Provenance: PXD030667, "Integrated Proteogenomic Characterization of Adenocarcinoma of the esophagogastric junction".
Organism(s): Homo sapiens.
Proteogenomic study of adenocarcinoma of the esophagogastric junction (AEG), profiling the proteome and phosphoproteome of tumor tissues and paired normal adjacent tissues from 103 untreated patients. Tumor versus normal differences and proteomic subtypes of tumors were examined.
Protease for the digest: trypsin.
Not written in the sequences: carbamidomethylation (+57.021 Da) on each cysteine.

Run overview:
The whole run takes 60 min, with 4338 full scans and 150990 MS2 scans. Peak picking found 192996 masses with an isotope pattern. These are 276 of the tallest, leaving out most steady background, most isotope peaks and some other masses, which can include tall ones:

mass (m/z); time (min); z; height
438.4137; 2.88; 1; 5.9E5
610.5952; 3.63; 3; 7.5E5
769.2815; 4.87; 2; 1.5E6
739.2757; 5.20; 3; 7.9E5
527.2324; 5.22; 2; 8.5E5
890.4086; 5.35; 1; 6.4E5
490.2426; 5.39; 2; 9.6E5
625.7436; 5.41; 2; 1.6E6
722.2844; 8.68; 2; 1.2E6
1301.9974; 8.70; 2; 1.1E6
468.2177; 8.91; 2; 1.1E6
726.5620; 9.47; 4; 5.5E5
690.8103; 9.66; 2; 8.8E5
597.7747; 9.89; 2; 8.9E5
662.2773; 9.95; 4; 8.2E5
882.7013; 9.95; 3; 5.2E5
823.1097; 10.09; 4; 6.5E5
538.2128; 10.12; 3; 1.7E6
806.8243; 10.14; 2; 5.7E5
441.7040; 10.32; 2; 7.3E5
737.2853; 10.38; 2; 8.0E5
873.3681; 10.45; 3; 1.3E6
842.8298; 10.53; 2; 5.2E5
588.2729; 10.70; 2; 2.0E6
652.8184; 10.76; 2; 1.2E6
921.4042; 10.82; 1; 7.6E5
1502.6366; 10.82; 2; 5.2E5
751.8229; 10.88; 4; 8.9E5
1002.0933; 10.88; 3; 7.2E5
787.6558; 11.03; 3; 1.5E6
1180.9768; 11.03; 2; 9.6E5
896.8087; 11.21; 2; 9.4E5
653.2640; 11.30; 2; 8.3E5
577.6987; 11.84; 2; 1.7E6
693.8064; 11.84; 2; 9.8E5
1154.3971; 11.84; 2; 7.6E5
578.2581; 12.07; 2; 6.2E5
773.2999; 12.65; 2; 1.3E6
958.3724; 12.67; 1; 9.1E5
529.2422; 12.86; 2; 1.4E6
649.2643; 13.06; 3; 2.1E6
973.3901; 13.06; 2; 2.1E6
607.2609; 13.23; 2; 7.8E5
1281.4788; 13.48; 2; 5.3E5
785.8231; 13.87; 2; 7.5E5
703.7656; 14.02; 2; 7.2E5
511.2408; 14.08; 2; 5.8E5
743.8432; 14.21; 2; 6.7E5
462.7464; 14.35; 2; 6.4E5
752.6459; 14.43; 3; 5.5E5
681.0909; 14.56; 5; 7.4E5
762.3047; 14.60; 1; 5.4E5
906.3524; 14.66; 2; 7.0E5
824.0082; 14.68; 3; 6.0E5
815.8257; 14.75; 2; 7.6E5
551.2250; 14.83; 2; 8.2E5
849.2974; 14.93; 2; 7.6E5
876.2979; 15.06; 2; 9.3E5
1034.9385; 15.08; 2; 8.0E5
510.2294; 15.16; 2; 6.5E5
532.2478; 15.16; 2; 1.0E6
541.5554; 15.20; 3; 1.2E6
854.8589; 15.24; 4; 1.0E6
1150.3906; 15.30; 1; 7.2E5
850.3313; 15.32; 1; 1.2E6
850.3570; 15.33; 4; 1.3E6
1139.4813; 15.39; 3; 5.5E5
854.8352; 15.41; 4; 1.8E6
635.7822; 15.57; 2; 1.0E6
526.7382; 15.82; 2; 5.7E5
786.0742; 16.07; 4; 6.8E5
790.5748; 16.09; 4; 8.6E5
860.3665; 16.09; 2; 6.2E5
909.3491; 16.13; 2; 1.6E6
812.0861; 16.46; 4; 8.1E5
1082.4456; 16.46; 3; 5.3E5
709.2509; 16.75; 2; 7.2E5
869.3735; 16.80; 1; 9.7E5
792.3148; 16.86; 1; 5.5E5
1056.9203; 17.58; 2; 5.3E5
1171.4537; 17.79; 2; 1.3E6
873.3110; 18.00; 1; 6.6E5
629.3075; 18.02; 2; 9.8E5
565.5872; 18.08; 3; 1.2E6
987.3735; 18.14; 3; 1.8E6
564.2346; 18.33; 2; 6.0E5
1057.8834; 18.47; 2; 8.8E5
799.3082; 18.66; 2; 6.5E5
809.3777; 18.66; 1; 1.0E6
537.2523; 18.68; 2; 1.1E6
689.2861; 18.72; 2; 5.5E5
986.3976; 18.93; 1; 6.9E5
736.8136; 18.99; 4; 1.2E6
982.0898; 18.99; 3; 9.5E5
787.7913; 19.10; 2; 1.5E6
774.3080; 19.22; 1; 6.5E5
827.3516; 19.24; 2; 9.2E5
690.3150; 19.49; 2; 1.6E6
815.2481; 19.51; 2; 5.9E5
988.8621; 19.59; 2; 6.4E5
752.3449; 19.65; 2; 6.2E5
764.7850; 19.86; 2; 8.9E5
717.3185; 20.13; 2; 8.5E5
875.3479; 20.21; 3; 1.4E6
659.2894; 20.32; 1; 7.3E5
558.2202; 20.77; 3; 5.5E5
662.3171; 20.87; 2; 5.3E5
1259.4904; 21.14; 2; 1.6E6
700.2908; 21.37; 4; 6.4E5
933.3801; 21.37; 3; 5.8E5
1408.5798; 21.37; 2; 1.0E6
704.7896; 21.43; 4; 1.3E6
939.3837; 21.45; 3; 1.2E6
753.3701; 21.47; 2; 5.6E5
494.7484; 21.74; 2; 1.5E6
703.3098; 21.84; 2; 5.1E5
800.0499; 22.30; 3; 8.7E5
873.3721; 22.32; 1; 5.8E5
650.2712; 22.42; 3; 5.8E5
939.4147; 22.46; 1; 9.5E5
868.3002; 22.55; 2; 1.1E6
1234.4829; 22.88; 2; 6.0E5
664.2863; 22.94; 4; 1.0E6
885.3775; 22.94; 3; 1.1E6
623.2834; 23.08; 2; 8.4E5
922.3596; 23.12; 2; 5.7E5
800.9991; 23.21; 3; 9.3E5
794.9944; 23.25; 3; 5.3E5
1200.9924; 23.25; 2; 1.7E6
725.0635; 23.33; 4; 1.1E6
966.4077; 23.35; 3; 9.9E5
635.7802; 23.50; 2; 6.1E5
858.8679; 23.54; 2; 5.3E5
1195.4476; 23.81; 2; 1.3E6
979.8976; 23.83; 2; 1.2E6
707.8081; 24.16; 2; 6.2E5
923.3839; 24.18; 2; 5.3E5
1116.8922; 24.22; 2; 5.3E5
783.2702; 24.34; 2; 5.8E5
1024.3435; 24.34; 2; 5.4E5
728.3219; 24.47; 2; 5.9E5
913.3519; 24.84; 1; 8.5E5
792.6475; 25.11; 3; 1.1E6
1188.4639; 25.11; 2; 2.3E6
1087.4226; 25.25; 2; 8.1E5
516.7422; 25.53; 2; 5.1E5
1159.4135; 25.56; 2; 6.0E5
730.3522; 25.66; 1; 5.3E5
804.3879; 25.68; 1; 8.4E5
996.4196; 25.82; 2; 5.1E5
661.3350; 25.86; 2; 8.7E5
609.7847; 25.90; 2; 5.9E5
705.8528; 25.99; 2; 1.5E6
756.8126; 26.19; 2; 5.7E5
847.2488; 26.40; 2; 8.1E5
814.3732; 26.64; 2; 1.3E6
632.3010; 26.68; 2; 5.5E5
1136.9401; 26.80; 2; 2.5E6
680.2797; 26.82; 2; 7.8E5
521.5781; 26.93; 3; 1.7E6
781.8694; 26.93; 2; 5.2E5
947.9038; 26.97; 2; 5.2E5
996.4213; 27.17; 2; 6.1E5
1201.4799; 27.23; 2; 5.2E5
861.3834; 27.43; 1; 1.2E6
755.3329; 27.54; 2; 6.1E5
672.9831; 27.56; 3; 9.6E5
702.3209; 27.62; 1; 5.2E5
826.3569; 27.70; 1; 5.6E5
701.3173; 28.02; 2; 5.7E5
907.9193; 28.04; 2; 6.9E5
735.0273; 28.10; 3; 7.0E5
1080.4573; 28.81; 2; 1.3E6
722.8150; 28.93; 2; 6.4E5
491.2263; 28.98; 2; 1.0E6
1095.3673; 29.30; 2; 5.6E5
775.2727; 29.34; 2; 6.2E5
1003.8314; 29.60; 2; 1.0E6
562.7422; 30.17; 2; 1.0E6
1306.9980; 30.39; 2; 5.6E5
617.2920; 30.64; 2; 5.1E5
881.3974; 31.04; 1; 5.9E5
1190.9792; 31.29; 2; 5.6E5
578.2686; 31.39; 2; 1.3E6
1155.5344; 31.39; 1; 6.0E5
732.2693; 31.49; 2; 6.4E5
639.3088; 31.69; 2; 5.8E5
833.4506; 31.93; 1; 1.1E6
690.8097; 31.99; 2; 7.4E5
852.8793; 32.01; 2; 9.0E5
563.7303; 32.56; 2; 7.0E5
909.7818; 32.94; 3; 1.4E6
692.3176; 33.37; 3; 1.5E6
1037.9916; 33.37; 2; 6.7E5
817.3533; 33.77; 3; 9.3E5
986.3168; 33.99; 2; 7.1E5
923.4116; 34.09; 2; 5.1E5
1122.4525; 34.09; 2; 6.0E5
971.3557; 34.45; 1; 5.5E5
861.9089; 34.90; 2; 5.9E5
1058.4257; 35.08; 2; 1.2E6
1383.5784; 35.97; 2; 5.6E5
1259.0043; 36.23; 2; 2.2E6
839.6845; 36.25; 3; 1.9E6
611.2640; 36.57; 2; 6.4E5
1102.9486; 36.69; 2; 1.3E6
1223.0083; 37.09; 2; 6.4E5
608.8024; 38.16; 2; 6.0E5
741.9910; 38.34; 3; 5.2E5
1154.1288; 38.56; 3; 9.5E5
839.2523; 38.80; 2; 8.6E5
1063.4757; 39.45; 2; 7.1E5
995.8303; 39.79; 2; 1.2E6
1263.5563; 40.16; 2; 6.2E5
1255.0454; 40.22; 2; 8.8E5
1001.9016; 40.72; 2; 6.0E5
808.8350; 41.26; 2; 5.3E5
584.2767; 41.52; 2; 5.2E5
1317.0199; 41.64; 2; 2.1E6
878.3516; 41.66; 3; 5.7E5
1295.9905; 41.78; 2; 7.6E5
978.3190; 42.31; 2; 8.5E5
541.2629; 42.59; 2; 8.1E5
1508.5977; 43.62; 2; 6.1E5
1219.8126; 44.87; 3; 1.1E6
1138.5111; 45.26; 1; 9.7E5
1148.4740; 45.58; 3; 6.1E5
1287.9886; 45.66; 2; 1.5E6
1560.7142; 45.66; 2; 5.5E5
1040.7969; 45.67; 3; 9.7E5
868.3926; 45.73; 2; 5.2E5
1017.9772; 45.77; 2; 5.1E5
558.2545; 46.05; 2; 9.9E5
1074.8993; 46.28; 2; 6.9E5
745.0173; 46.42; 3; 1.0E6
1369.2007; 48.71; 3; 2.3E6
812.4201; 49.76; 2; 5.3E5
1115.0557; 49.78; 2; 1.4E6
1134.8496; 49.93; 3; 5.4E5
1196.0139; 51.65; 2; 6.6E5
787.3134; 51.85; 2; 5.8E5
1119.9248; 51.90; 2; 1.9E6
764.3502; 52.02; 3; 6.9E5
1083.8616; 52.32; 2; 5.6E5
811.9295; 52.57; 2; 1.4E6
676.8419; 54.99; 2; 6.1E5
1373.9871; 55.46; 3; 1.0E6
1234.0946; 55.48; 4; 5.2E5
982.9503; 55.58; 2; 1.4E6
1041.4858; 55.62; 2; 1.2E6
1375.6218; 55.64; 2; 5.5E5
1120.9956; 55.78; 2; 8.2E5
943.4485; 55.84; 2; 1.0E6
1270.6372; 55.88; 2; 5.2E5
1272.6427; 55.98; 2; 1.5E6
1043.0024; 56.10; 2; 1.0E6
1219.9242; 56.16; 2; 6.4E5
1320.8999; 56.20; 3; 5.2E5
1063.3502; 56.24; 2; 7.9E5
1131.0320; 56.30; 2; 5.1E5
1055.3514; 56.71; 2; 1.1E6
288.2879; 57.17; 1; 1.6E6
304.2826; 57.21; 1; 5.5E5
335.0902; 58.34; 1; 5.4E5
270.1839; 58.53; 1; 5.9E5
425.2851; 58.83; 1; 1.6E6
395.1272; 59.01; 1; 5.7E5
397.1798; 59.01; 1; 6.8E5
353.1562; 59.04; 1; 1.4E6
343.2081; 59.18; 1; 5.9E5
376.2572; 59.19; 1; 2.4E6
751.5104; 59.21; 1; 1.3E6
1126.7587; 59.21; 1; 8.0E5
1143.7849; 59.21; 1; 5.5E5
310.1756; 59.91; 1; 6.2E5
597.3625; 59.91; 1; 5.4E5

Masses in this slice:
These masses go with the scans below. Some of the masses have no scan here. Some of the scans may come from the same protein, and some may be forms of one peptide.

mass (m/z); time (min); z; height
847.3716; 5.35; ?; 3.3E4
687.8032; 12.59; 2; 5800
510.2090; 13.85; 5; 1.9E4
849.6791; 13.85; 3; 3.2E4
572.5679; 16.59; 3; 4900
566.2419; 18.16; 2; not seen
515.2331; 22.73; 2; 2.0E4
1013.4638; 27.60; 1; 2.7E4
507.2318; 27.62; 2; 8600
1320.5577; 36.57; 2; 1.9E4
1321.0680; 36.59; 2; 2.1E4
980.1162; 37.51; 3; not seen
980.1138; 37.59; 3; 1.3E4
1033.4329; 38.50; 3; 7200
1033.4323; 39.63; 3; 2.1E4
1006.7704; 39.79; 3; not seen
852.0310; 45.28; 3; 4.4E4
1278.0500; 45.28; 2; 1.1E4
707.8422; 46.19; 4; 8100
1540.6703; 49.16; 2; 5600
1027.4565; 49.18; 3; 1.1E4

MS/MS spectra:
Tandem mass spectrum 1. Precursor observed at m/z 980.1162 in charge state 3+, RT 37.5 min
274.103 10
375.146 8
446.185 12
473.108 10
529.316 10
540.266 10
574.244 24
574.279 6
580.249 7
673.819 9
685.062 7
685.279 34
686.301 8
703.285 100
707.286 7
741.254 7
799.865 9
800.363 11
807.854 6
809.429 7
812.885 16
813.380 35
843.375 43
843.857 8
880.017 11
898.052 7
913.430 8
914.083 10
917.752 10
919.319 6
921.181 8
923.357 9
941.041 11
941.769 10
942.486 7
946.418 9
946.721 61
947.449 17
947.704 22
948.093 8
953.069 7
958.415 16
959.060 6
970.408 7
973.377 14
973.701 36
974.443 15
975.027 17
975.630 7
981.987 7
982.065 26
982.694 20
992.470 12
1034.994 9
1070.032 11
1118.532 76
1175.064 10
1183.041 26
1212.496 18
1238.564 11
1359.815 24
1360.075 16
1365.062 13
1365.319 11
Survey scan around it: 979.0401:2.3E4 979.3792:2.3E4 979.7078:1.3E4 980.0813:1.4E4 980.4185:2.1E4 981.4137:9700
What each peak is:
799.865,y13^2+
843.375,y14^2+ +S
1118.532,y20^2+
1183.041,y21^2+ +E
375.146,b4
446.185,b5 +A
574.244,b6 +Q
703.285,b7 +E
958.415,b10 +PAS
574.279,y10-H3PO4^2+
1238.564,y22-NH3^2+
685.279,b7-H2O
947.449,p-H3PO4^3+
974.443,p-NH3^3+
274.103,int. SAD
800.363,y13^2+ M+1
Proposed peptide: TSADAQEPASPVVSPQQSPPTS[+79.9663]PHTWR, 0.50; TSADAQEPASPVVSPQQS[+79.9663]PPTSPHTWR, 0.30; anything else, 0.20
Localization is not certain.
Source protein: RalBP1-associated Eps domain-containing protein 1 (REPS1, Q96D71), if the peptide is right

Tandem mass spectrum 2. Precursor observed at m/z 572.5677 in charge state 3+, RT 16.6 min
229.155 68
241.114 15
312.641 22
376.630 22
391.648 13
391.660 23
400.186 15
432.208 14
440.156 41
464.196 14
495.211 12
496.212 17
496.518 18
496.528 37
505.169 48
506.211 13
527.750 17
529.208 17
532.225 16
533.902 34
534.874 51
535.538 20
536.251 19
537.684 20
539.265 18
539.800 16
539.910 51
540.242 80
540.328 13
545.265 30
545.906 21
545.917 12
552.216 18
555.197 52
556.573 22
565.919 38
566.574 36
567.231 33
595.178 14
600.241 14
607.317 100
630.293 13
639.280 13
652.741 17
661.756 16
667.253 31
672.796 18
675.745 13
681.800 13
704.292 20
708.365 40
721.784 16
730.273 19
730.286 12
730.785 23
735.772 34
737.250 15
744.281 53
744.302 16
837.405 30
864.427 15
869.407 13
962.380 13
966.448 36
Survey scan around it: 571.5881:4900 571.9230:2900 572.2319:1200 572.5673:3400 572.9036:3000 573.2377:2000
What each peak is:
229.155,y2 +PL
607.317,y6
708.365,y7 +T
837.405,y8 +E
966.448,y9 +E
440.156,b7^2+
555.197,b9^2+ +ET
675.745,b12^2+ +PGS
744.281,b13^2+ +H
630.293,y12-H3PO4^2+
595.178,b5-H2O
506.211,b9-H3PO4^2+
735.772,b13-NH3^2+
539.910,p-H3PO4^3+
566.574,p-H2O^3+
540.242,p-H3PO4^3+ M+1
Proposed peptide: RDSS[+79.9663]SHEETPGSHPL, 0.35; RDSSS[+79.9663]HEETPGSHPL, 0.35; RDS[+79.9663]SSHEETPGSHPL, 0.30
Localization is not certain.
Source protein: Forkhead box protein P4 (FOXP4, Q8IVH2)

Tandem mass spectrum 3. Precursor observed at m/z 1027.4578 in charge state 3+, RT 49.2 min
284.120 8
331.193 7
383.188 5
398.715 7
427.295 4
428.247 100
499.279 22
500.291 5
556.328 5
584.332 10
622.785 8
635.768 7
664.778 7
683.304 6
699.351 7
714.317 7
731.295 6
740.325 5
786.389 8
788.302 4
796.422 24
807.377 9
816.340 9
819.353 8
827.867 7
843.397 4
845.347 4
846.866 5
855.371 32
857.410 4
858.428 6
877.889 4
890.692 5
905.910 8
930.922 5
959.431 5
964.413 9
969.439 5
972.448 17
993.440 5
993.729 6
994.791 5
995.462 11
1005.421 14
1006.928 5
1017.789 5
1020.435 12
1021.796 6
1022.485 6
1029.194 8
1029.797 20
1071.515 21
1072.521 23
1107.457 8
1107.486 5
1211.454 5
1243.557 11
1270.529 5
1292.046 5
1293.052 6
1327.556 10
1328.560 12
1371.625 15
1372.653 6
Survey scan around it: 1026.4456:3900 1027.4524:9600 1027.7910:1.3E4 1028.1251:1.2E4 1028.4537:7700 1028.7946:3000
What each peak is:
331.193,y3 +PSK
428.247,y4 +P
499.279,y5 +A
796.422,y8 +PAE
398.715,y8^2+
1020.435,y10 +GS[+79.9663]
1107.486,y11 +S
1270.529,y12 +Y
635.768,y12^2+
1327.556,y13 +G
855.371,y17^2+
1005.421,y20^2+ +GDQ
584.332,b5
699.351,b6 +D
786.389,b7 +S
857.410,b8 +A
972.448,b9 +D
1071.515,b10 +V
1243.557,b12 +GD
1371.625,b13 +Q
846.866,y17-NH3^2+
556.328,a5
994.791,p-H3PO4^3+
1021.796,p-NH3^3+
284.120,int. PGE
383.188,int. PGEV
1072.521,b10 M+1
1328.560,y13 M+1
Proposed peptide: LIDLEDSADVGDQPGEVGYSGS[+79.9663]PAEAPPSK, 0.95
Source protein: RalBP1-associated Eps domain-containing protein 1 (REPS1, Q96D71)

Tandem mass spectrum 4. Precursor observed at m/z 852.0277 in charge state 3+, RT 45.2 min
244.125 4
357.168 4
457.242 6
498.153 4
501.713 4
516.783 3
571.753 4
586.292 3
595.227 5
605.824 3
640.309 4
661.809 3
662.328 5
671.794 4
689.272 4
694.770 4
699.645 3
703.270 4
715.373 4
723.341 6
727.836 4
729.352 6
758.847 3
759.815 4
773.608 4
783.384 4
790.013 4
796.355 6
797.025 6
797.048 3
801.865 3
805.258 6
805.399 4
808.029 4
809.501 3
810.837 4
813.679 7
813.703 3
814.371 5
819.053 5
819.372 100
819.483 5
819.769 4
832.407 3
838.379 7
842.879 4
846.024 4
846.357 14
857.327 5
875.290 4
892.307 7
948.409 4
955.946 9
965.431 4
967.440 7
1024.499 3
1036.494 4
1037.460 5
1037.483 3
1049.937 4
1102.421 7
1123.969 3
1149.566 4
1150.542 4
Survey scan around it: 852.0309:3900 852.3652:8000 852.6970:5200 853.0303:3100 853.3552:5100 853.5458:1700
What each peak is:
457.242,y3 +FYK
586.292,y4 +E
723.341,y5 +H
965.431,y7 +QN
1036.494,y8 +A
1149.566,y9 +L
783.384,y13^2+
1150.542,y19^2+
498.153,b4
805.258,b6 +FC
892.307,b7 +S
1102.421,b9 +PI
595.227,b10^2+ +S
703.270,b12^2+ +SE
759.815,b13^2+ +L
948.409,y7-NH3
694.770,b12-NH3^2+
819.372,p-H3PO4^3+
846.024,p-H2O^3+
846.357,p-NH3^3+
Proposed peptide: S[+79.9663]SDKFCSPISSELAQNHEFYK, 0.60; SS[+79.9663]DKFCSPISSELAQNHEFYK, 0.35
Localization is not certain.
Source protein: Forkhead box protein P4 (FOXP4, Q8IVH2)

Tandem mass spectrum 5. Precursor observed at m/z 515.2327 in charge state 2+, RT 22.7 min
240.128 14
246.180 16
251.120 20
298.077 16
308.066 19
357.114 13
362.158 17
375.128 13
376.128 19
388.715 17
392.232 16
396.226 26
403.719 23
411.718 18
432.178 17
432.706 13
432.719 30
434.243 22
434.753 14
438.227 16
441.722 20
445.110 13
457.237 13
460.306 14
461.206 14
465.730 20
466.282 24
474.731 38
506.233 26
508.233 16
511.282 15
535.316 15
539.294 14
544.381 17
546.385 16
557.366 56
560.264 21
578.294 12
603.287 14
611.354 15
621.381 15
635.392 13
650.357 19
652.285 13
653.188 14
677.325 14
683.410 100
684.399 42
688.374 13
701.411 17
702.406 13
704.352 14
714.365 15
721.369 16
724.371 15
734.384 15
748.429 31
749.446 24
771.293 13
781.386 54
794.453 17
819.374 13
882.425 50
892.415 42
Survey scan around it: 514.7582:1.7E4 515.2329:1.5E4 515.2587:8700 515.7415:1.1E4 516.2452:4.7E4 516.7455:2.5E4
What each peak is:
246.180,y2 +VK
460.306,y4 +TL
557.366,y5 +P
724.371,y6 +S[+79.9663]
781.386,y7 +G
882.425,y8 +T
441.722,y8^2+
683.410,y7-H3PO4
432.719,y8-H2O^2+
375.128,b4-H3PO4
653.188,b6-H2O
506.233,p-H2O^2+
Proposed peptide: M[+15.9949]TGS[+79.9663]PTLVK, 0.99
Source protein: Forkhead box protein P4 (FOXP4, Q8IVH2)

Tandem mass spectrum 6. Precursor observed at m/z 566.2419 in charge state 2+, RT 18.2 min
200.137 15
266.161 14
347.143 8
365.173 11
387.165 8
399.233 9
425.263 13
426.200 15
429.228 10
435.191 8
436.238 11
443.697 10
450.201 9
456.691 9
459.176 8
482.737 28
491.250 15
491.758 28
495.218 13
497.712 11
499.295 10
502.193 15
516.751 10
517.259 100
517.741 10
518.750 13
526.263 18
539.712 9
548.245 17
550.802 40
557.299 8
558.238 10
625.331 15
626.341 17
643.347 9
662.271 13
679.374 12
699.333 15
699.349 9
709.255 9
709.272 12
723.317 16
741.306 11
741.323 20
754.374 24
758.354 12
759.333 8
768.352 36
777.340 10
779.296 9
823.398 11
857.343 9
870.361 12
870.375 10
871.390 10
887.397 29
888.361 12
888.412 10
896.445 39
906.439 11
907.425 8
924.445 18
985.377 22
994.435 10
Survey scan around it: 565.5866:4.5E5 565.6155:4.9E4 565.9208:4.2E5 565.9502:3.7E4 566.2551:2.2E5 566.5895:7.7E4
What each peak is:
699.333,y5
994.435,y7 +KS[+79.9663]
497.712,y7^2+
266.161,b2 +HK
709.272,b5 +S[+79.9663]EF
985.377,b7 +FE
768.352,y6-H3PO4
896.445,y7-H3PO4
758.354,b6-H3PO4
887.397,b7-H3PO4
517.259,p-H3PO4^2+
Proposed peptide: HKS[+79.9663]EFFEK, 0.99
Source protein: Damage-control phosphatase ARMT1 (ARMT1, Q9H993)

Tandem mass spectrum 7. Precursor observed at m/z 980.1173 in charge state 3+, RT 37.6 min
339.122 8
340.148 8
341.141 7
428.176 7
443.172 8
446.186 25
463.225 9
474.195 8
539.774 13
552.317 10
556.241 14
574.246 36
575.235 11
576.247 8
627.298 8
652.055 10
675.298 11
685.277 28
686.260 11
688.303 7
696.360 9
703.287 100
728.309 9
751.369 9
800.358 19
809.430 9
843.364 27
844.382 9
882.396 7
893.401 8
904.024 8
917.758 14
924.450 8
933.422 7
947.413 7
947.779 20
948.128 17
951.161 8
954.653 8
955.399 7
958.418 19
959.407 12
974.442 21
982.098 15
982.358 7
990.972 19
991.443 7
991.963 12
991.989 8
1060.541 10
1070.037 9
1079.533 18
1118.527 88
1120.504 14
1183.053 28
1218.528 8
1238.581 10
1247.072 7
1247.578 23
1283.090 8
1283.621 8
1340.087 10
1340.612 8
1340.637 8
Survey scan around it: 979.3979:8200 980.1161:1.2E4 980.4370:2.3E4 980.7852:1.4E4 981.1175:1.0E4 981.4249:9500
What each peak is:
696.360,y5
539.774,y9^2+
843.364,y14^2+
990.972,y17^2+ +PVV
1118.527,y20^2+ +PAS
1183.053,y21^2+ +E
1247.072,y22^2+ +Q
1340.087,y24^2+ +DA
446.186,b5
574.246,b6 +Q
703.287,b7 +E
800.358,b8 +P
958.418,b10 +AS
1340.637,b14
1060.541,y9-H2O
933.422,y16-H2O^2+
1238.581,y22-NH3^2+
428.176,b5-H2O
556.241,b6-H2O
685.277,b7-H2O
686.260,b7-NH3
675.298,a7
974.442,p-NH3^3+
Proposed peptide: TSADAQEPASPVVSPQQS[+79.9663]PPTSPHTWR, 0.60; TSADAQEPASPVVSPQQSPPTS[+79.9663]PHTWR, 0.20; TSADAQEPASPVVS[+79.9663]PQQSPPTSPHTWR, 0.05; anything else, 0.15
Localization is not certain.
Source protein: RalBP1-associated Eps domain-containing protein 1 (REPS1, Q96D71)

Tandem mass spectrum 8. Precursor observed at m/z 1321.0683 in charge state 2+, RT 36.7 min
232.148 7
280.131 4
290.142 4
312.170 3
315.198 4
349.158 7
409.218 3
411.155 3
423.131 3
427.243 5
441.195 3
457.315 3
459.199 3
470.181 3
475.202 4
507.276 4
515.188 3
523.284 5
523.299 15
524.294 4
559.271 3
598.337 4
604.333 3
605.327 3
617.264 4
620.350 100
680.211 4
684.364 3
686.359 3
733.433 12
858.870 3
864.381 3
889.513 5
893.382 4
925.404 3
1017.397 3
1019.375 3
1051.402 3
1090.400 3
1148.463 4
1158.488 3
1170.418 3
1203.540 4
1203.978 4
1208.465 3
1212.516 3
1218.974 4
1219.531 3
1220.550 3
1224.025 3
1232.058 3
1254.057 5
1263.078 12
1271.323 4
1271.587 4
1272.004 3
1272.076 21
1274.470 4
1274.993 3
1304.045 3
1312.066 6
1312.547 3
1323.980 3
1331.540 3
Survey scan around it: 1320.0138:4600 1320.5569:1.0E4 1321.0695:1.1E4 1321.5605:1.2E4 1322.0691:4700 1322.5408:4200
What each peak is:
523.299,y5
620.350,y6 +P
733.433,y7 +I
889.513,y9 +GV
617.264,b6
312.170,y3-NH3
409.218,y4-NH3
349.158,b4-H2O
1017.397,b10-H2O
1271.587,p-H3PO4^2+
1312.066,p-NH3^2+
Proposed peptide: HAASYSSDSENQGS[+79.9663]YSGVIPPPPGR with an M+1 precursor, 0.15; HAASYSSDSENQGSYS[+79.9663]GVIPPPPGR with an M+1 precursor, 0.15; HAASYSS[+79.9663]DSENQGSYSGVIPPPPGR with an M+1 precursor, 0.10; HAASYSSDS[+79.9663]ENQGSYSGVIPPPPGR with an M+1 precursor, 0.10; anything else, 0.50
Localization is not certain.
Source protein: RalBP1-associated Eps domain-containing protein 1 (REPS1, Q96D71), if the peptide is right

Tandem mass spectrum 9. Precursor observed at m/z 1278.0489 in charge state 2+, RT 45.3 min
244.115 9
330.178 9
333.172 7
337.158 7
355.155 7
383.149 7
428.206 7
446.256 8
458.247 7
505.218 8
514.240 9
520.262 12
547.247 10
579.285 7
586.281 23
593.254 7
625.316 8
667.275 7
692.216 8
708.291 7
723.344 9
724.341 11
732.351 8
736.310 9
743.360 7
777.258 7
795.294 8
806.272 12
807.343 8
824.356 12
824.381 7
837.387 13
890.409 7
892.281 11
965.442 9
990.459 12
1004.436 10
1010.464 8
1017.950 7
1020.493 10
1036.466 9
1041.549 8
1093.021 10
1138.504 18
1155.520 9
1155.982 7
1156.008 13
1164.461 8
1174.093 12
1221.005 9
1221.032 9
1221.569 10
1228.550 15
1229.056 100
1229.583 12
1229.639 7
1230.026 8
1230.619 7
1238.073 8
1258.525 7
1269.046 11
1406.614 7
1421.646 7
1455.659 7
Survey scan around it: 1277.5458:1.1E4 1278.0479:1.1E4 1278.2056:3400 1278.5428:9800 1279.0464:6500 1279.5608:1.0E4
What each peak is:
586.281,y4
723.344,y5 +H
837.387,y6 +N
965.442,y7 +Q
1036.466,y8 +A
1093.021,y18^2+
892.281,b7
547.247,b5-H3PO4
1004.436,b9-H3PO4
1155.520,b20-H3PO4^2+
1228.550,p-H3PO4^2+
1269.046,p-NH3^2+
724.341,y5 M+1
1229.056,p-H3PO4^2+ M+1
Proposed peptide: S[+79.9663]SDKFCSPISSELAQNHEFYK with an M+1 precursor, 0.65; SS[+79.9663]DKFCSPISSELAQNHEFYK with an M+1 precursor, 0.20; SSDKFCS[+79.9663]PISSELAQNHEFYK with an M+1 precursor, 0.10
Localization is not certain.
Source protein: Forkhead box protein P4 (FOXP4, Q8IVH2)

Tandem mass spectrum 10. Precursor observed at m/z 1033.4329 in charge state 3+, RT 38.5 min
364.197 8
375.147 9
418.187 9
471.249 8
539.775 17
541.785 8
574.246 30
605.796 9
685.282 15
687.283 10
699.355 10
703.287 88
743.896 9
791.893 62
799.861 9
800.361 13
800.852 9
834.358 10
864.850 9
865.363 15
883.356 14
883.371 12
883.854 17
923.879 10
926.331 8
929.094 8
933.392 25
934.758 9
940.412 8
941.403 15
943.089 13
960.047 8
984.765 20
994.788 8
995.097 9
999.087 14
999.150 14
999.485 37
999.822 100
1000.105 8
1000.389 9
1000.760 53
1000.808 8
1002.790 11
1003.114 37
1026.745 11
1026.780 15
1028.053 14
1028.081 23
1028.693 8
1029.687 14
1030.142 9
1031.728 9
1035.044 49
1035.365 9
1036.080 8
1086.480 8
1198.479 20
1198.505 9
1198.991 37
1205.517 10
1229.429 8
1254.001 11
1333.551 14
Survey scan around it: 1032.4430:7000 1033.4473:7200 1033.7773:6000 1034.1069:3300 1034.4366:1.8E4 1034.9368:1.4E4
What each peak is:
539.775,y9^2+
799.861,y13^2+
883.356,y14^2+ +S[+79.9663]
1198.505,y20^2+
375.147,b4
574.246,b6 +AQ
703.287,b7 +E
1333.551,b13
834.358,y14-H3PO4^2+
923.879,y15-H2O^2+
1254.001,y21-H2O^2+
685.282,b7-H2O
940.412,b10-H3PO4
1000.760,p-H3PO4^3+
800.361,y13^2+ M+1
883.854,y14^2+ M+1
Proposed peptide: TSADAQEPAS[+79.9663]PVVS[+79.9663]PQQS[+79.9663]PPTSPHTWR, 0.65; anything else, 0.35
Source protein: RalBP1-associated Eps domain-containing protein 1 (REPS1, Q96D71), if the peptide is right

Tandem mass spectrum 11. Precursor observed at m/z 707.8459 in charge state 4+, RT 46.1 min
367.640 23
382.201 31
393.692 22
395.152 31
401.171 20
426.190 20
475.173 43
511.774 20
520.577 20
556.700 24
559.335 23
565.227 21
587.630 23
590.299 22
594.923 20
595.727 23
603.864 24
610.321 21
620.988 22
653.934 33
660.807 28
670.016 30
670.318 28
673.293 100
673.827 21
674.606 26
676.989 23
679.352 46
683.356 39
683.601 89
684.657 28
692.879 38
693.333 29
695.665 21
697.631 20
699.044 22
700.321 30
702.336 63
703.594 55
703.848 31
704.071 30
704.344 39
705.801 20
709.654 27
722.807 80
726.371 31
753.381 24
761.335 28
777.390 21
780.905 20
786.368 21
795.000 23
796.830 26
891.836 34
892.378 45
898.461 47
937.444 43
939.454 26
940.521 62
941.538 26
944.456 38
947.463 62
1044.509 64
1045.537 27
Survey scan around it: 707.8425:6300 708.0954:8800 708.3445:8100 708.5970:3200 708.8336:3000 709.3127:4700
What each peak is:
947.463,y8
1044.509,y9 +P
692.879,y12^2+ +LVK
940.521,y17^2+
699.044,y19^3+ +TN
367.640,b6^2+
475.173,b8^2+ +TN
722.807,b13^2+
426.190,b8-H3PO4^2+
565.227,b10-H2O^2+
673.827,b13-H3PO4^2+
683.356,p-H3PO4^4+
703.594,p-NH3^4+
683.601,p-H3PO4^4+ M+1
703.848,p-NH3^4+ M+1
Proposed peptide: RTGS[+79.9663]DHTNPTSPLLVKPSDLLEENK, 0.40; RT[+79.9663]GSDHTNPTSPLLVKPSDLLEENK, 0.10; RTGSDHT[+79.9663]NPTSPLLVKPSDLLEENK, 0.10; anything else, 0.40
Localization is not certain.
Source protein: RalBP1-associated Eps domain-containing protein 1 (REPS1, Q96D71), if the peptide is right

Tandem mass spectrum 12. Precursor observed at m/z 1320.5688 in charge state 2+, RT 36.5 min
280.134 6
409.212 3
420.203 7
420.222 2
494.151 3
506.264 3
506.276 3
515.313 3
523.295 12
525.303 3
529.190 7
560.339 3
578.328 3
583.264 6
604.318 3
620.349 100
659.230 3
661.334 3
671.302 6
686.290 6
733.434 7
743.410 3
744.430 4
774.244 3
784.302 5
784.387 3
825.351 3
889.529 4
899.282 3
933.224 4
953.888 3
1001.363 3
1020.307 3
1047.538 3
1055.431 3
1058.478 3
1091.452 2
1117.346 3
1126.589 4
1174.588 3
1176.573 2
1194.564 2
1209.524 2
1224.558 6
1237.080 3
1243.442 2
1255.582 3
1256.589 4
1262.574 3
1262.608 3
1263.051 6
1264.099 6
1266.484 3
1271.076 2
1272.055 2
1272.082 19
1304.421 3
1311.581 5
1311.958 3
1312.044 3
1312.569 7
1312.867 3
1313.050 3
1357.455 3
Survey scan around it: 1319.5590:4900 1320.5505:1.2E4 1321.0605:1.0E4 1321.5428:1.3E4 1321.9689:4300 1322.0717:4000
What each peak is:
523.295,y5
620.349,y6 +P
733.434,y7 +I
889.529,y9 +GV
280.134,b3 +HAA
899.282,b8
1357.455,b12
409.212,y4-NH3
506.276,y5-NH3
686.290,b7-H3PO4
1311.581,p-H2O^2+
1312.044,p-NH3^2+
Proposed peptide: HAASYSS[+79.9663]DSENQGSYSGVIPPPPGR, 0.30; HAAS[+79.9663]YSSDSENQGSYSGVIPPPPGR, 0.20; HAASYS[+79.9663]SDSENQGSYSGVIPPPPGR, 0.15; HAASY[+79.9663]SSDSENQGSYSGVIPPPPGR, 0.15; anything else, 0.20
Localization is not certain.
Source protein: RalBP1-associated Eps domain-containing protein 1 (REPS1, Q96D71), if the peptide is right

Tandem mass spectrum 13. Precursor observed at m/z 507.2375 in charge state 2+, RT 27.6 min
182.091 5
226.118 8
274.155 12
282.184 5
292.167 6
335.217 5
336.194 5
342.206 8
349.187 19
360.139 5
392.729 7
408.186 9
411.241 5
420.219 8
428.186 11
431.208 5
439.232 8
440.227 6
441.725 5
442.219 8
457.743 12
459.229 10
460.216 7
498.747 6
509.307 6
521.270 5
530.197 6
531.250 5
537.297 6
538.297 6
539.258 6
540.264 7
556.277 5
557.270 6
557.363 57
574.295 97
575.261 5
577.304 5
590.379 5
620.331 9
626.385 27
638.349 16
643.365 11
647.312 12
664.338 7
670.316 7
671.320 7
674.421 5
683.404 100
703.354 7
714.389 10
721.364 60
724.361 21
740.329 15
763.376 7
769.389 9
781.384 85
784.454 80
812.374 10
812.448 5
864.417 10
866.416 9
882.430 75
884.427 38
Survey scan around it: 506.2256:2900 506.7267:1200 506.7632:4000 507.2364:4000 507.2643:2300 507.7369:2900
Compared with scan 5, the neutral mass is about 15.99 Da lighter. The peaks in common include that scan's y5, y6, y7 and y8.
What each peak is:
557.363,y5
724.361,y6 +S[+79.9663]
781.384,y7 +G
882.430,y8 +T
626.385,y6-H3PO4
683.404,y7-H3PO4
763.376,y7-H2O
342.206,y7-H3PO4^2+
784.454,y8-H3PO4
864.417,y8-H2O
392.729,y8-H3PO4^2+
670.316,b7-H3PO4
769.389,b8-H3PO4
Proposed peptide: MTGS[+79.9663]PTLVK, 0.99
Source protein: Forkhead box protein P4 (FOXP4, Q8IVH2)

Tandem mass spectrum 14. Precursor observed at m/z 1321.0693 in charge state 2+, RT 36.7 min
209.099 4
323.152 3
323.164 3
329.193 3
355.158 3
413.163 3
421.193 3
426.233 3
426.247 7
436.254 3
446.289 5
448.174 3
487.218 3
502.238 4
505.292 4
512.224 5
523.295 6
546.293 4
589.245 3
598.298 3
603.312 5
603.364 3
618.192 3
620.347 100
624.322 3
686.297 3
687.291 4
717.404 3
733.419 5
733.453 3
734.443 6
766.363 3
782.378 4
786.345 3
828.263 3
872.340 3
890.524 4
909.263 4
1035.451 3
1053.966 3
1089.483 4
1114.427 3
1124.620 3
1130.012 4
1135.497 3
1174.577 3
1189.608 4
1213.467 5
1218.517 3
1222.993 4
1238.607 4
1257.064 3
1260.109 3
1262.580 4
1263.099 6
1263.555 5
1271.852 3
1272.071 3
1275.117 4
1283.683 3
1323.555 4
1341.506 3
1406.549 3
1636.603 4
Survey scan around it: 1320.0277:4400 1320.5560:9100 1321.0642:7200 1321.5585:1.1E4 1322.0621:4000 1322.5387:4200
What each peak is:
329.193,y3 +PGR
426.247,y4 +P
523.295,y5 +P
620.347,y6 +P
1283.683,y13
209.099,b2 +HA
512.224,b5-H2O
686.297,b7-H3PO4
Proposed peptide: HAASYSS[+79.9663]DSENQGSYSGVIPPPPGR with an M+1 precursor, 0.25; HAASYSSDS[+79.9663]ENQGSYSGVIPPPPGR with an M+1 precursor, 0.20; HAAS[+79.9663]YSSDSENQGSYSGVIPPPPGR with an M+1 precursor, 0.15; HAASYSSDSENQGS[+79.9663]YSGVIPPPPGR with an M+1 precursor, 0.10; anything else, 0.30
Localization is not certain.
Source protein: RalBP1-associated Eps domain-containing protein 1 (REPS1, Q96D71), if the peptide is right

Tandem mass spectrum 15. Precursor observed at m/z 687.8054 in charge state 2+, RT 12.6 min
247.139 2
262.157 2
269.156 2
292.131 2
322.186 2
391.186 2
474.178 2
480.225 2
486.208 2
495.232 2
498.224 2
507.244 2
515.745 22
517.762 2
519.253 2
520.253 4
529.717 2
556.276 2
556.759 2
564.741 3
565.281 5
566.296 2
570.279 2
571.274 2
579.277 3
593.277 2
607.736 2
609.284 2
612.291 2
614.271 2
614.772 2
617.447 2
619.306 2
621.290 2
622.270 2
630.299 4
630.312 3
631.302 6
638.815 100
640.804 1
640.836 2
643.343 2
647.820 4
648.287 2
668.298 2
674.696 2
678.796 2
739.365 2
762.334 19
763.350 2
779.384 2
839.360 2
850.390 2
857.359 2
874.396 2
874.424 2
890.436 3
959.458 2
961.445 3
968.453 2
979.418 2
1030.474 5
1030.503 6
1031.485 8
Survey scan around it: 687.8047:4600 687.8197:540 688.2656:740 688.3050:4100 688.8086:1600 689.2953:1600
What each peak is:
519.253,y4
648.287,y5 +E
762.334,y6 +N
890.436,y7 +K
564.741,y9^2+ +AS[+79.9663]
614.271,y10^2+ +V
959.458,y8-H3PO4
480.225,y8-H3PO4^2+
1030.503,y9-H3PO4
515.745,y9-H3PO4^2+
565.281,y10-H3PO4^2+
638.815,p-H3PO4^2+
678.796,p-H2O^2+
614.772,y10^2+ M+1
Proposed peptide: FVAS[+79.9663]KNEQESR, 0.99
Source protein: RalBP1-associated Eps domain-containing protein 1 (REPS1, Q96D71)

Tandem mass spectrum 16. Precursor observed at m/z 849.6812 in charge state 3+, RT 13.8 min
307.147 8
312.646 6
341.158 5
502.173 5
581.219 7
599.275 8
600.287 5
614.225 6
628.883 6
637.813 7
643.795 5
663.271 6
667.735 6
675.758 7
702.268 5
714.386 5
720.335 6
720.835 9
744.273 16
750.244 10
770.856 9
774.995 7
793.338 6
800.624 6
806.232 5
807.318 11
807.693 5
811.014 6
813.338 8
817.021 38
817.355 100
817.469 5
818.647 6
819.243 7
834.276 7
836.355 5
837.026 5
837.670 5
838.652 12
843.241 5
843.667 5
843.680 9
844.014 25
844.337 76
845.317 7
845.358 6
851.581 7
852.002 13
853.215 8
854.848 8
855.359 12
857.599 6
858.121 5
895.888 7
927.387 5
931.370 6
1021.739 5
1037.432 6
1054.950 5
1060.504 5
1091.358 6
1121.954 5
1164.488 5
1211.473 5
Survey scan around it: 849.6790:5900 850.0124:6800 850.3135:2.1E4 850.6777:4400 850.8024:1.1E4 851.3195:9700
What each peak is:
307.147,y2 +CK
1060.504,y9
599.275,y10^2+ +H
1054.950,y19^2+
750.244,b6
675.758,b12^2+
744.273,b13^2+ +H
341.158,b3-H3PO4
1091.358,b9-H2O
817.021,p-H3PO4^3+
843.680,p-H2O^3+
844.014,p-NH3^3+
817.355,p-H3PO4^3+ M+1
Proposed peptide: RDS[+79.9663]SSHEETPGSHPLYGHGECK, 0.25; RDSS[+79.9663]SHEETPGSHPLYGHGECK, 0.10; RDSSS[+79.9663]HEETPGSHPLYGHGECK, 0.10; RDSSSHEET[+79.9663]PGSHPLYGHGECK, 0.10; anything else, 0.45
Localization is not certain.
Source protein: Forkhead box protein P4 (FOXP4, Q8IVH2), if the peptide is right

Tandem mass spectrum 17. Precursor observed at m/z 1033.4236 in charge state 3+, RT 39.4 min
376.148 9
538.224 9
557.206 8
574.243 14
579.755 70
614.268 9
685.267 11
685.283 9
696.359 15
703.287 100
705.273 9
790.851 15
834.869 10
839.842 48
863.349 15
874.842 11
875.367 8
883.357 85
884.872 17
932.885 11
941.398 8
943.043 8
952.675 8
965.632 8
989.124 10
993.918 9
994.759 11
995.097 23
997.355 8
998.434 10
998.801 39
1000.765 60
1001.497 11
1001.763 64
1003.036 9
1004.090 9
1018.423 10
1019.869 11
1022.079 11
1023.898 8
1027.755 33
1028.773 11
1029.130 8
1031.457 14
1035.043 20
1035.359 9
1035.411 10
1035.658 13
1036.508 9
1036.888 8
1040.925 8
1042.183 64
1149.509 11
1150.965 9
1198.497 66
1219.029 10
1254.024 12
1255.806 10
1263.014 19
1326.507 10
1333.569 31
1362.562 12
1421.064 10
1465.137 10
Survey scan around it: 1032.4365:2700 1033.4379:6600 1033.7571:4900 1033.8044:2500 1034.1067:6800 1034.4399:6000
What each peak is:
696.359,y5
863.349,y6 +S[+79.9663]
579.755,y9^2+ +PPT
839.842,y13^2+
883.357,y14^2+ +S
932.885,y15^2+ +V
1198.497,y20^2+
1263.014,y21^2+ +E
1362.562,y23^2+ +AQ
574.243,b6
703.287,b7 +E
1333.569,b13
614.268,y10-H3PO4^2+
790.851,y13-H3PO4^2+
874.842,y14-NH3^2+
1149.509,y20-H3PO4^2+
1254.024,y21-H2O^2+
685.283,b7-H2O
1000.765,p-H3PO4^3+
1027.755,p-NH3^3+
Proposed peptide: TSADAQEPAS[+79.9663]PVVSPQQS[+79.9663]PPTS[+79.9663]PHTWR, 0.85; anything else, 0.15
Source protein: RalBP1-associated Eps domain-containing protein 1 (REPS1, Q96D71)

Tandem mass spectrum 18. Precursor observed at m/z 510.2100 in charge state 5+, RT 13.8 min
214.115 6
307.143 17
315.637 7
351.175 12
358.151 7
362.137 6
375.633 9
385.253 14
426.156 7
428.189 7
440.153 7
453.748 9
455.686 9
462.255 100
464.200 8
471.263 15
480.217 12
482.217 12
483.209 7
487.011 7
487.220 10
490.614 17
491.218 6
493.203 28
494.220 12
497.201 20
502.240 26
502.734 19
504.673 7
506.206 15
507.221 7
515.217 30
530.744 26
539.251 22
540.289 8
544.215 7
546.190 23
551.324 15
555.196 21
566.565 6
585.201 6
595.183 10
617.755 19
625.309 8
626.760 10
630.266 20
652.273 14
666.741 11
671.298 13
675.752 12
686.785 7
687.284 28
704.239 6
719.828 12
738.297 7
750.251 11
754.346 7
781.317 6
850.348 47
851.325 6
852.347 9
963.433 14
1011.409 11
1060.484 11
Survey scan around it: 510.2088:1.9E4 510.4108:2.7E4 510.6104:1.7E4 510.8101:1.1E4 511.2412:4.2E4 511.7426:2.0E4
What each peak is:
307.143,y2 +CK
493.203,y4 +GE
630.266,y5 +H
315.637,y5^2+
687.284,y6 +G
850.348,y7 +Y
963.433,y8 +L
482.217,y8^2+
1060.484,y9 +P
530.744,y9^2+
671.298,y12^2+ +GSH
719.828,y13^2+ +P
480.217,y13^3+
750.251,b6
375.633,b6^2+
440.153,b7^2+ +E
504.673,b8^2+ +E
555.196,b9^2+ +T
675.752,b12^2+ +PGS
566.565,b15^3+ +HPL
428.189,b4-H3PO4
515.217,b5-H3PO4
595.183,b5-H2O
652.273,b6-H3PO4
781.317,b7-H3PO4
455.686,b8-H3PO4^2+
1011.409,b9-H3PO4
506.206,b9-H3PO4^2+
546.190,b9-H2O^2+
626.760,b12-H3PO4^2+
666.741,b12-H2O^2+
490.614,p-H3PO4^5+
358.151,int. YGH
625.309,int. PLYGHG
Proposed peptide: RDS[+79.9663]SSHEETPGSHPLYGHGECK, 0.60; RDSS[+79.9663]SHEETPGSHPLYGHGECK, 0.30; RDSSS[+79.9663]HEETPGSHPLYGHGECK, 0.10
Localization is not certain.
Source protein: Forkhead box protein P4 (FOXP4, Q8IVH2)

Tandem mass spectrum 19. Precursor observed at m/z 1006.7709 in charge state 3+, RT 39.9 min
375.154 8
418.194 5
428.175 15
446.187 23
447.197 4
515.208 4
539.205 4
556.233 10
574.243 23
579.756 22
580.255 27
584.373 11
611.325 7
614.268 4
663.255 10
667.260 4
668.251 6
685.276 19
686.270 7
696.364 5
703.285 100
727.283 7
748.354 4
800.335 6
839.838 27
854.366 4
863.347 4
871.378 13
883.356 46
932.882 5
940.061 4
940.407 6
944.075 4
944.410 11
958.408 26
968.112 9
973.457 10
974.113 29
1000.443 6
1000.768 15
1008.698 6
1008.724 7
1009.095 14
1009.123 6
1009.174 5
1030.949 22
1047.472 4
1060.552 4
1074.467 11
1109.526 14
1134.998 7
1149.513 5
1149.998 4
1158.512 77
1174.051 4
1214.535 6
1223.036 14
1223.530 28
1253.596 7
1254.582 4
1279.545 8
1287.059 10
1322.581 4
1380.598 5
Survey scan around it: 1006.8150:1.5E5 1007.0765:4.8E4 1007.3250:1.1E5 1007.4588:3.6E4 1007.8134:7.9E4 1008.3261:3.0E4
Relative to scan 17, this peptide measures about 79.96 Da lighter. Recurring here: scan 17's b6, b7, y5, y6, y9^2+, y13^2+, y14^2+ and y15^2+. Moved by the same mass, divided by the ion's charge: that scan's b13 to 1253.596, y21^2+ to 1223.036, y23^2+ to 1322.581.
What each peak is:
696.364,y5
863.347,y6 +S[+79.9663]
1158.512,y9 +PPT
579.756,y9^2+
663.255,y10^2+ +S[+79.9663]
727.283,y11^2+ +Q
839.838,y13^2+ +PQ
883.356,y14^2+ +S
932.882,y15^2+ +V
1030.949,y17^2+ +PV
1074.467,y18^2+ +S
1223.036,y21^2+ +EPA
1287.059,y22^2+ +Q
1322.581,y23^2+ +A
944.075,y25^3+ +AD
375.154,b4
446.187,b5 +A
574.243,b6 +Q
703.285,b7 +E
800.335,b8 +P
871.378,b9 +A
958.408,b10 +S
1253.596,b13 +PVV
614.268,y10-H3PO4^2+
1109.526,y20-H3PO4^2+
1149.513,y20-H2O^2+
1149.998,y20-NH3^2+
1174.051,y21-H3PO4^2+
428.175,b5-H2O
556.233,b6-H2O
685.276,b7-H2O
940.407,b10-H2O
418.194,a5
974.113,p-H3PO4^3+
1000.768,p-H2O^3+
580.255,y9^2+ M+1
944.410,y25^3+ M+1
1223.530,y21^2+ M+1
Proposed peptide: TSADAQEPASPVVSPQQS[+79.9663]PPTS[+79.9663]PHTWR, 0.95
Source protein: RalBP1-associated Eps domain-containing protein 1 (REPS1, Q96D71)

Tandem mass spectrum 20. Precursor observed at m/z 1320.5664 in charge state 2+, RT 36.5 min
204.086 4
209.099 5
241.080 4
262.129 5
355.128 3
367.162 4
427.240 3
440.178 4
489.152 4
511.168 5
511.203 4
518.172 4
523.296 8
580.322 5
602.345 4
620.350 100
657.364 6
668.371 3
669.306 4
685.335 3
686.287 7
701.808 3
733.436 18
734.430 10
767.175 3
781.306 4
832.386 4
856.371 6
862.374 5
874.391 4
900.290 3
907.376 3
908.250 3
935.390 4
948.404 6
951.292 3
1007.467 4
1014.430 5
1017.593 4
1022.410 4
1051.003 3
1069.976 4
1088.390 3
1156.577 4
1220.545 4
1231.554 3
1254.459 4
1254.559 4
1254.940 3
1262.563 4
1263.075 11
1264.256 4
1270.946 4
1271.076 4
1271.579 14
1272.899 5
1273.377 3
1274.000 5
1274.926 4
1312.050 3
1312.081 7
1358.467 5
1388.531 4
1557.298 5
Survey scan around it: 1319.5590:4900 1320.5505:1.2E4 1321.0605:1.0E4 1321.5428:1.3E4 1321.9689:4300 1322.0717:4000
What each peak is:
523.296,y5
620.350,y6 +P
733.436,y7 +I
209.099,b2 +HA
262.129,b3-H2O
686.287,b7-H2O
1271.579,p-H3PO4^2+
1312.050,p-NH3^2+
Proposed peptide: HAASYSSDSENQGS[+79.9663]YSGVIPPPPGR, 0.15; HAASYSSDSENQGSYS[+79.9663]GVIPPPPGR, 0.15; HAASYSS[+79.9663]DSENQGSYSGVIPPPPGR, 0.10; HAAS[+79.9663]YSSDSENQGSYSGVIPPPPGR, 0.05; anything else, 0.55
Localization is not certain.
Source protein: RalBP1-associated Eps domain-containing protein 1 (REPS1, Q96D71), if the peptide is right

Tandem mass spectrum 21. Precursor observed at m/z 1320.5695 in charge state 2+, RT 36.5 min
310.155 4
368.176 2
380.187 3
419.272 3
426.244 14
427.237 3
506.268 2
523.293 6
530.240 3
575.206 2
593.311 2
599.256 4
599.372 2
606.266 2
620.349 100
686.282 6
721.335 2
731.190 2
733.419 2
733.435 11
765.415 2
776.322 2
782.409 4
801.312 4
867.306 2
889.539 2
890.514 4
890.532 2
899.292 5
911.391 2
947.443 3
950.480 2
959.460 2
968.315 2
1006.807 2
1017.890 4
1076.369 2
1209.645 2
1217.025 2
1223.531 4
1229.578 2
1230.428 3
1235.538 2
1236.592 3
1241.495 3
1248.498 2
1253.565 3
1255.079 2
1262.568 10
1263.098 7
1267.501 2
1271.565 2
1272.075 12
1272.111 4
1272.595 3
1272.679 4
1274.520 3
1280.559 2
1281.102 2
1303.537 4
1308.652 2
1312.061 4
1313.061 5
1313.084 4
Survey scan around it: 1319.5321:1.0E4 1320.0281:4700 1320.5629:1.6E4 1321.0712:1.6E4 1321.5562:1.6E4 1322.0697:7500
What each peak is:
426.244,y4
523.293,y5 +P
620.349,y6 +P
733.435,y7 +I
889.539,y9 +GV
530.240,b5
899.292,b8 +S[+79.9663]SD
506.268,y5-NH3
1209.645,y12-NH3
599.256,b6-H3PO4
686.282,b7-H3PO4
801.312,b8-H3PO4
968.315,b9-H2O
867.306,b16-H2O^2+
1271.565,p-H3PO4^2+
1312.061,p-NH3^2+
Proposed peptide: HAASYS[+79.9663]SDSENQGSYSGVIPPPPGR, 0.45; HAASYSS[+79.9663]DSENQGSYSGVIPPPPGR, 0.35; HAAS[+79.9663]YSSDSENQGSYSGVIPPPPGR, 0.10
Localization is not certain.
Source protein: RalBP1-associated Eps domain-containing protein 1 (REPS1, Q96D71)

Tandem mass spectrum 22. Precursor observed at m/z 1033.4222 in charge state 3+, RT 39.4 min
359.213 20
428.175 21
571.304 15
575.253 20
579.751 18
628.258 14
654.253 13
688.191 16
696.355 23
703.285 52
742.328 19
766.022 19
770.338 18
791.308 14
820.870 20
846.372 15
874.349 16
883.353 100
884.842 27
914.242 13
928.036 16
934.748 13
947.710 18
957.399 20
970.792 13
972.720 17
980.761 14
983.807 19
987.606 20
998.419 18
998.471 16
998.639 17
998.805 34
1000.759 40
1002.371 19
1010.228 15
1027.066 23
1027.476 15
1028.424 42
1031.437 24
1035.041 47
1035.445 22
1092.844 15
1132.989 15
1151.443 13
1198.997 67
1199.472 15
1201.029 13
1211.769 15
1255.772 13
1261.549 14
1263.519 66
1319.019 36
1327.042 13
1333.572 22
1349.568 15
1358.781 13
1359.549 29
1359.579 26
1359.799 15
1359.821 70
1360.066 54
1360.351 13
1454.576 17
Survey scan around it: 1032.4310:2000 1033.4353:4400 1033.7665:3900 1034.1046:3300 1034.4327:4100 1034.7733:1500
What each peak is:
696.355,y5
579.751,y9^2+
791.308,y12^2+ +QQS[+79.9663]
883.353,y14^2+ +SP
1327.042,y22^2+
703.285,b7
1333.572,b13
1319.019,b24^2+
654.253,y10-H2O^2+
742.328,y12-H3PO4^2+
874.349,y14-H2O^2+
428.175,b5-H2O
1000.759,p-H3PO4^3+
Proposed peptide: TSADAQEPAS[+79.9663]PVVSPQQS[+79.9663]PPTS[+79.9663]PHTWR, 0.15; TSADAQEPASPVVS[+79.9663]PQQS[+79.9663]PPTS[+79.9663]PHTWR, 0.15; anything else, 0.70
Localization is not certain.
Source protein: RalBP1-associated Eps domain-containing protein 1 (REPS1, Q96D71), if the peptide is right

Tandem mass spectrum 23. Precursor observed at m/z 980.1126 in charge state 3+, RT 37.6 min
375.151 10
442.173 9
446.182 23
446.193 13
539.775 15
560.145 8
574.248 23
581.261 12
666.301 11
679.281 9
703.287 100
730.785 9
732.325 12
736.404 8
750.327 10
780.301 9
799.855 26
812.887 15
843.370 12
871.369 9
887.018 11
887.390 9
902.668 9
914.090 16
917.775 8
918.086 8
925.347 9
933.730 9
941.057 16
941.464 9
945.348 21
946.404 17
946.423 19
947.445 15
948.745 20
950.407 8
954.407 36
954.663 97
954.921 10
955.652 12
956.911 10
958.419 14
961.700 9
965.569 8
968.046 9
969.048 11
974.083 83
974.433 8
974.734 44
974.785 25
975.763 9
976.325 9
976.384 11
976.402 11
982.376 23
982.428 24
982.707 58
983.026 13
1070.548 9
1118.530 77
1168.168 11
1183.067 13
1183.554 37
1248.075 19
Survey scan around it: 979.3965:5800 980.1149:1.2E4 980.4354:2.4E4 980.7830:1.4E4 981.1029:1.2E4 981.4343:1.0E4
Compared with scan 19, the neutral mass is about 79.97 Da lighter. The peaks in common include that scan's b4, b5, b6, b7, b9 and b10. Moved by the same mass, divided by the ion's charge: scan 19's y9^2+ to 539.775, y13^2+ to 799.855, y14^2+ to 843.370, y21^2+ to 1183.067.
What each peak is:
539.775,y9^2+
799.855,y13^2+
843.370,y14^2+ +S
1118.530,y20^2+
1183.067,y21^2+ +E
375.151,b4
446.193,b5 +A
574.248,b6 +Q
703.287,b7 +E
871.369,b9 +PA
958.419,b10 +S
947.445,p-H3PO4^3+
974.433,p-NH3^3+
Proposed peptide: TSADAQEPASPVVSPQQS[+79.9663]PPTSPHTWR, 0.75; TSADAQEPASPVVSPQQSPPTS[+79.9663]PHTWR, 0.10; anything else, 0.15
Localization is not certain.
Source protein: RalBP1-associated Eps domain-containing protein 1 (REPS1, Q96D71)

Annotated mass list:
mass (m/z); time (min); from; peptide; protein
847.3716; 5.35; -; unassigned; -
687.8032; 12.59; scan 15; FVAS[+79.9663]KNEQESR; REPS1
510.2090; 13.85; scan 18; RDS[+79.9663]SSHEETPGSHPLYGHGECK (site uncertain); FOXP4
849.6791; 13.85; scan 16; RDS[+79.9663]SSHEETPGSHPLYGHGECK (only a guess); FOXP4, if the peptide is right
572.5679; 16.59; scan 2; RDSS[+79.9663]SHEETPGSHPL (site uncertain); FOXP4
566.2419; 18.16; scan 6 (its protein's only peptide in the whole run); HKS[+79.9663]EFFEK; ARMT1 (rests on one peptide)
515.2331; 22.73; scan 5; M[+15.9949]TGS[+79.9663]PTLVK; FOXP4
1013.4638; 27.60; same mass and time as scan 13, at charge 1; MTGS[+79.9663]PTLVK; FOXP4
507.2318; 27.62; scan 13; MTGS[+79.9663]PTLVK; FOXP4
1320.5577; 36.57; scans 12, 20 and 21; HAASYS[+79.9663]SDSENQGSYSGVIPPPPGR (site uncertain); REPS1
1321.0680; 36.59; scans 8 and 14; HAASYSS[+79.9663]DSENQGSYSGVIPPPPGR with an M+1 precursor (only a guess); REPS1, if the peptide is right
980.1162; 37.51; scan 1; TSADAQEPASPVVSPQQSPPTS[+79.9663]PHTWR (only a guess); REPS1, if the peptide is right
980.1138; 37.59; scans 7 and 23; TSADAQEPASPVVSPQQS[+79.9663]PPTSPHTWR (site uncertain); REPS1
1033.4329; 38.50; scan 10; TSADAQEPAS[+79.9663]PVVS[+79.9663]PQQS[+79.9663]PPTSPHTWR (uncertain); REPS1, if the peptide is right
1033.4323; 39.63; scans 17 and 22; TSADAQEPAS[+79.9663]PVVSPQQS[+79.9663]PPTS[+79.9663]PHTWR; REPS1
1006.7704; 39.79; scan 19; TSADAQEPASPVVSPQQS[+79.9663]PPTS[+79.9663]PHTWR; REPS1
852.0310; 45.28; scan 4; S[+79.9663]SDKFCSPISSELAQNHEFYK (site uncertain); FOXP4
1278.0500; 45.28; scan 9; S[+79.9663]SDKFCSPISSELAQNHEFYK with an M+1 precursor (site uncertain); FOXP4
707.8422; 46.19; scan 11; RTGS[+79.9663]DHTNPTSPLLVKPSDLLEENK (only a guess); REPS1, if the peptide is right
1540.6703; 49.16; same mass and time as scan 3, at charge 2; LIDLEDSADVGDQPGEVGYSGS[+79.9663]PAEAPPSK; REPS1
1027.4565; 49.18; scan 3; LIDLEDSADVGDQPGEVGYSGS[+79.9663]PAEAPPSK; REPS1

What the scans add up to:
- Scans 2, 4, 5, 9, 13 and 18: 4 peptides of Forkhead box protein P4 (FOXP4, Q8IVH2). These scans cover residues 289-310, 442-462 and 551-559 of its 680 residues. Scan 16 may belong here too.
- Scans 3, 7, 15, 17, 19, 21 and 23: 4 peptides of RalBP1-associated Eps domain-containing protein 1 (REPS1, Q96D71). These scans cover residues 101-136, 153-179 and 371-400 of its 796 residues. Scans 1, 8, 10, 11, 12, 14, 20 and 22 may belong here too.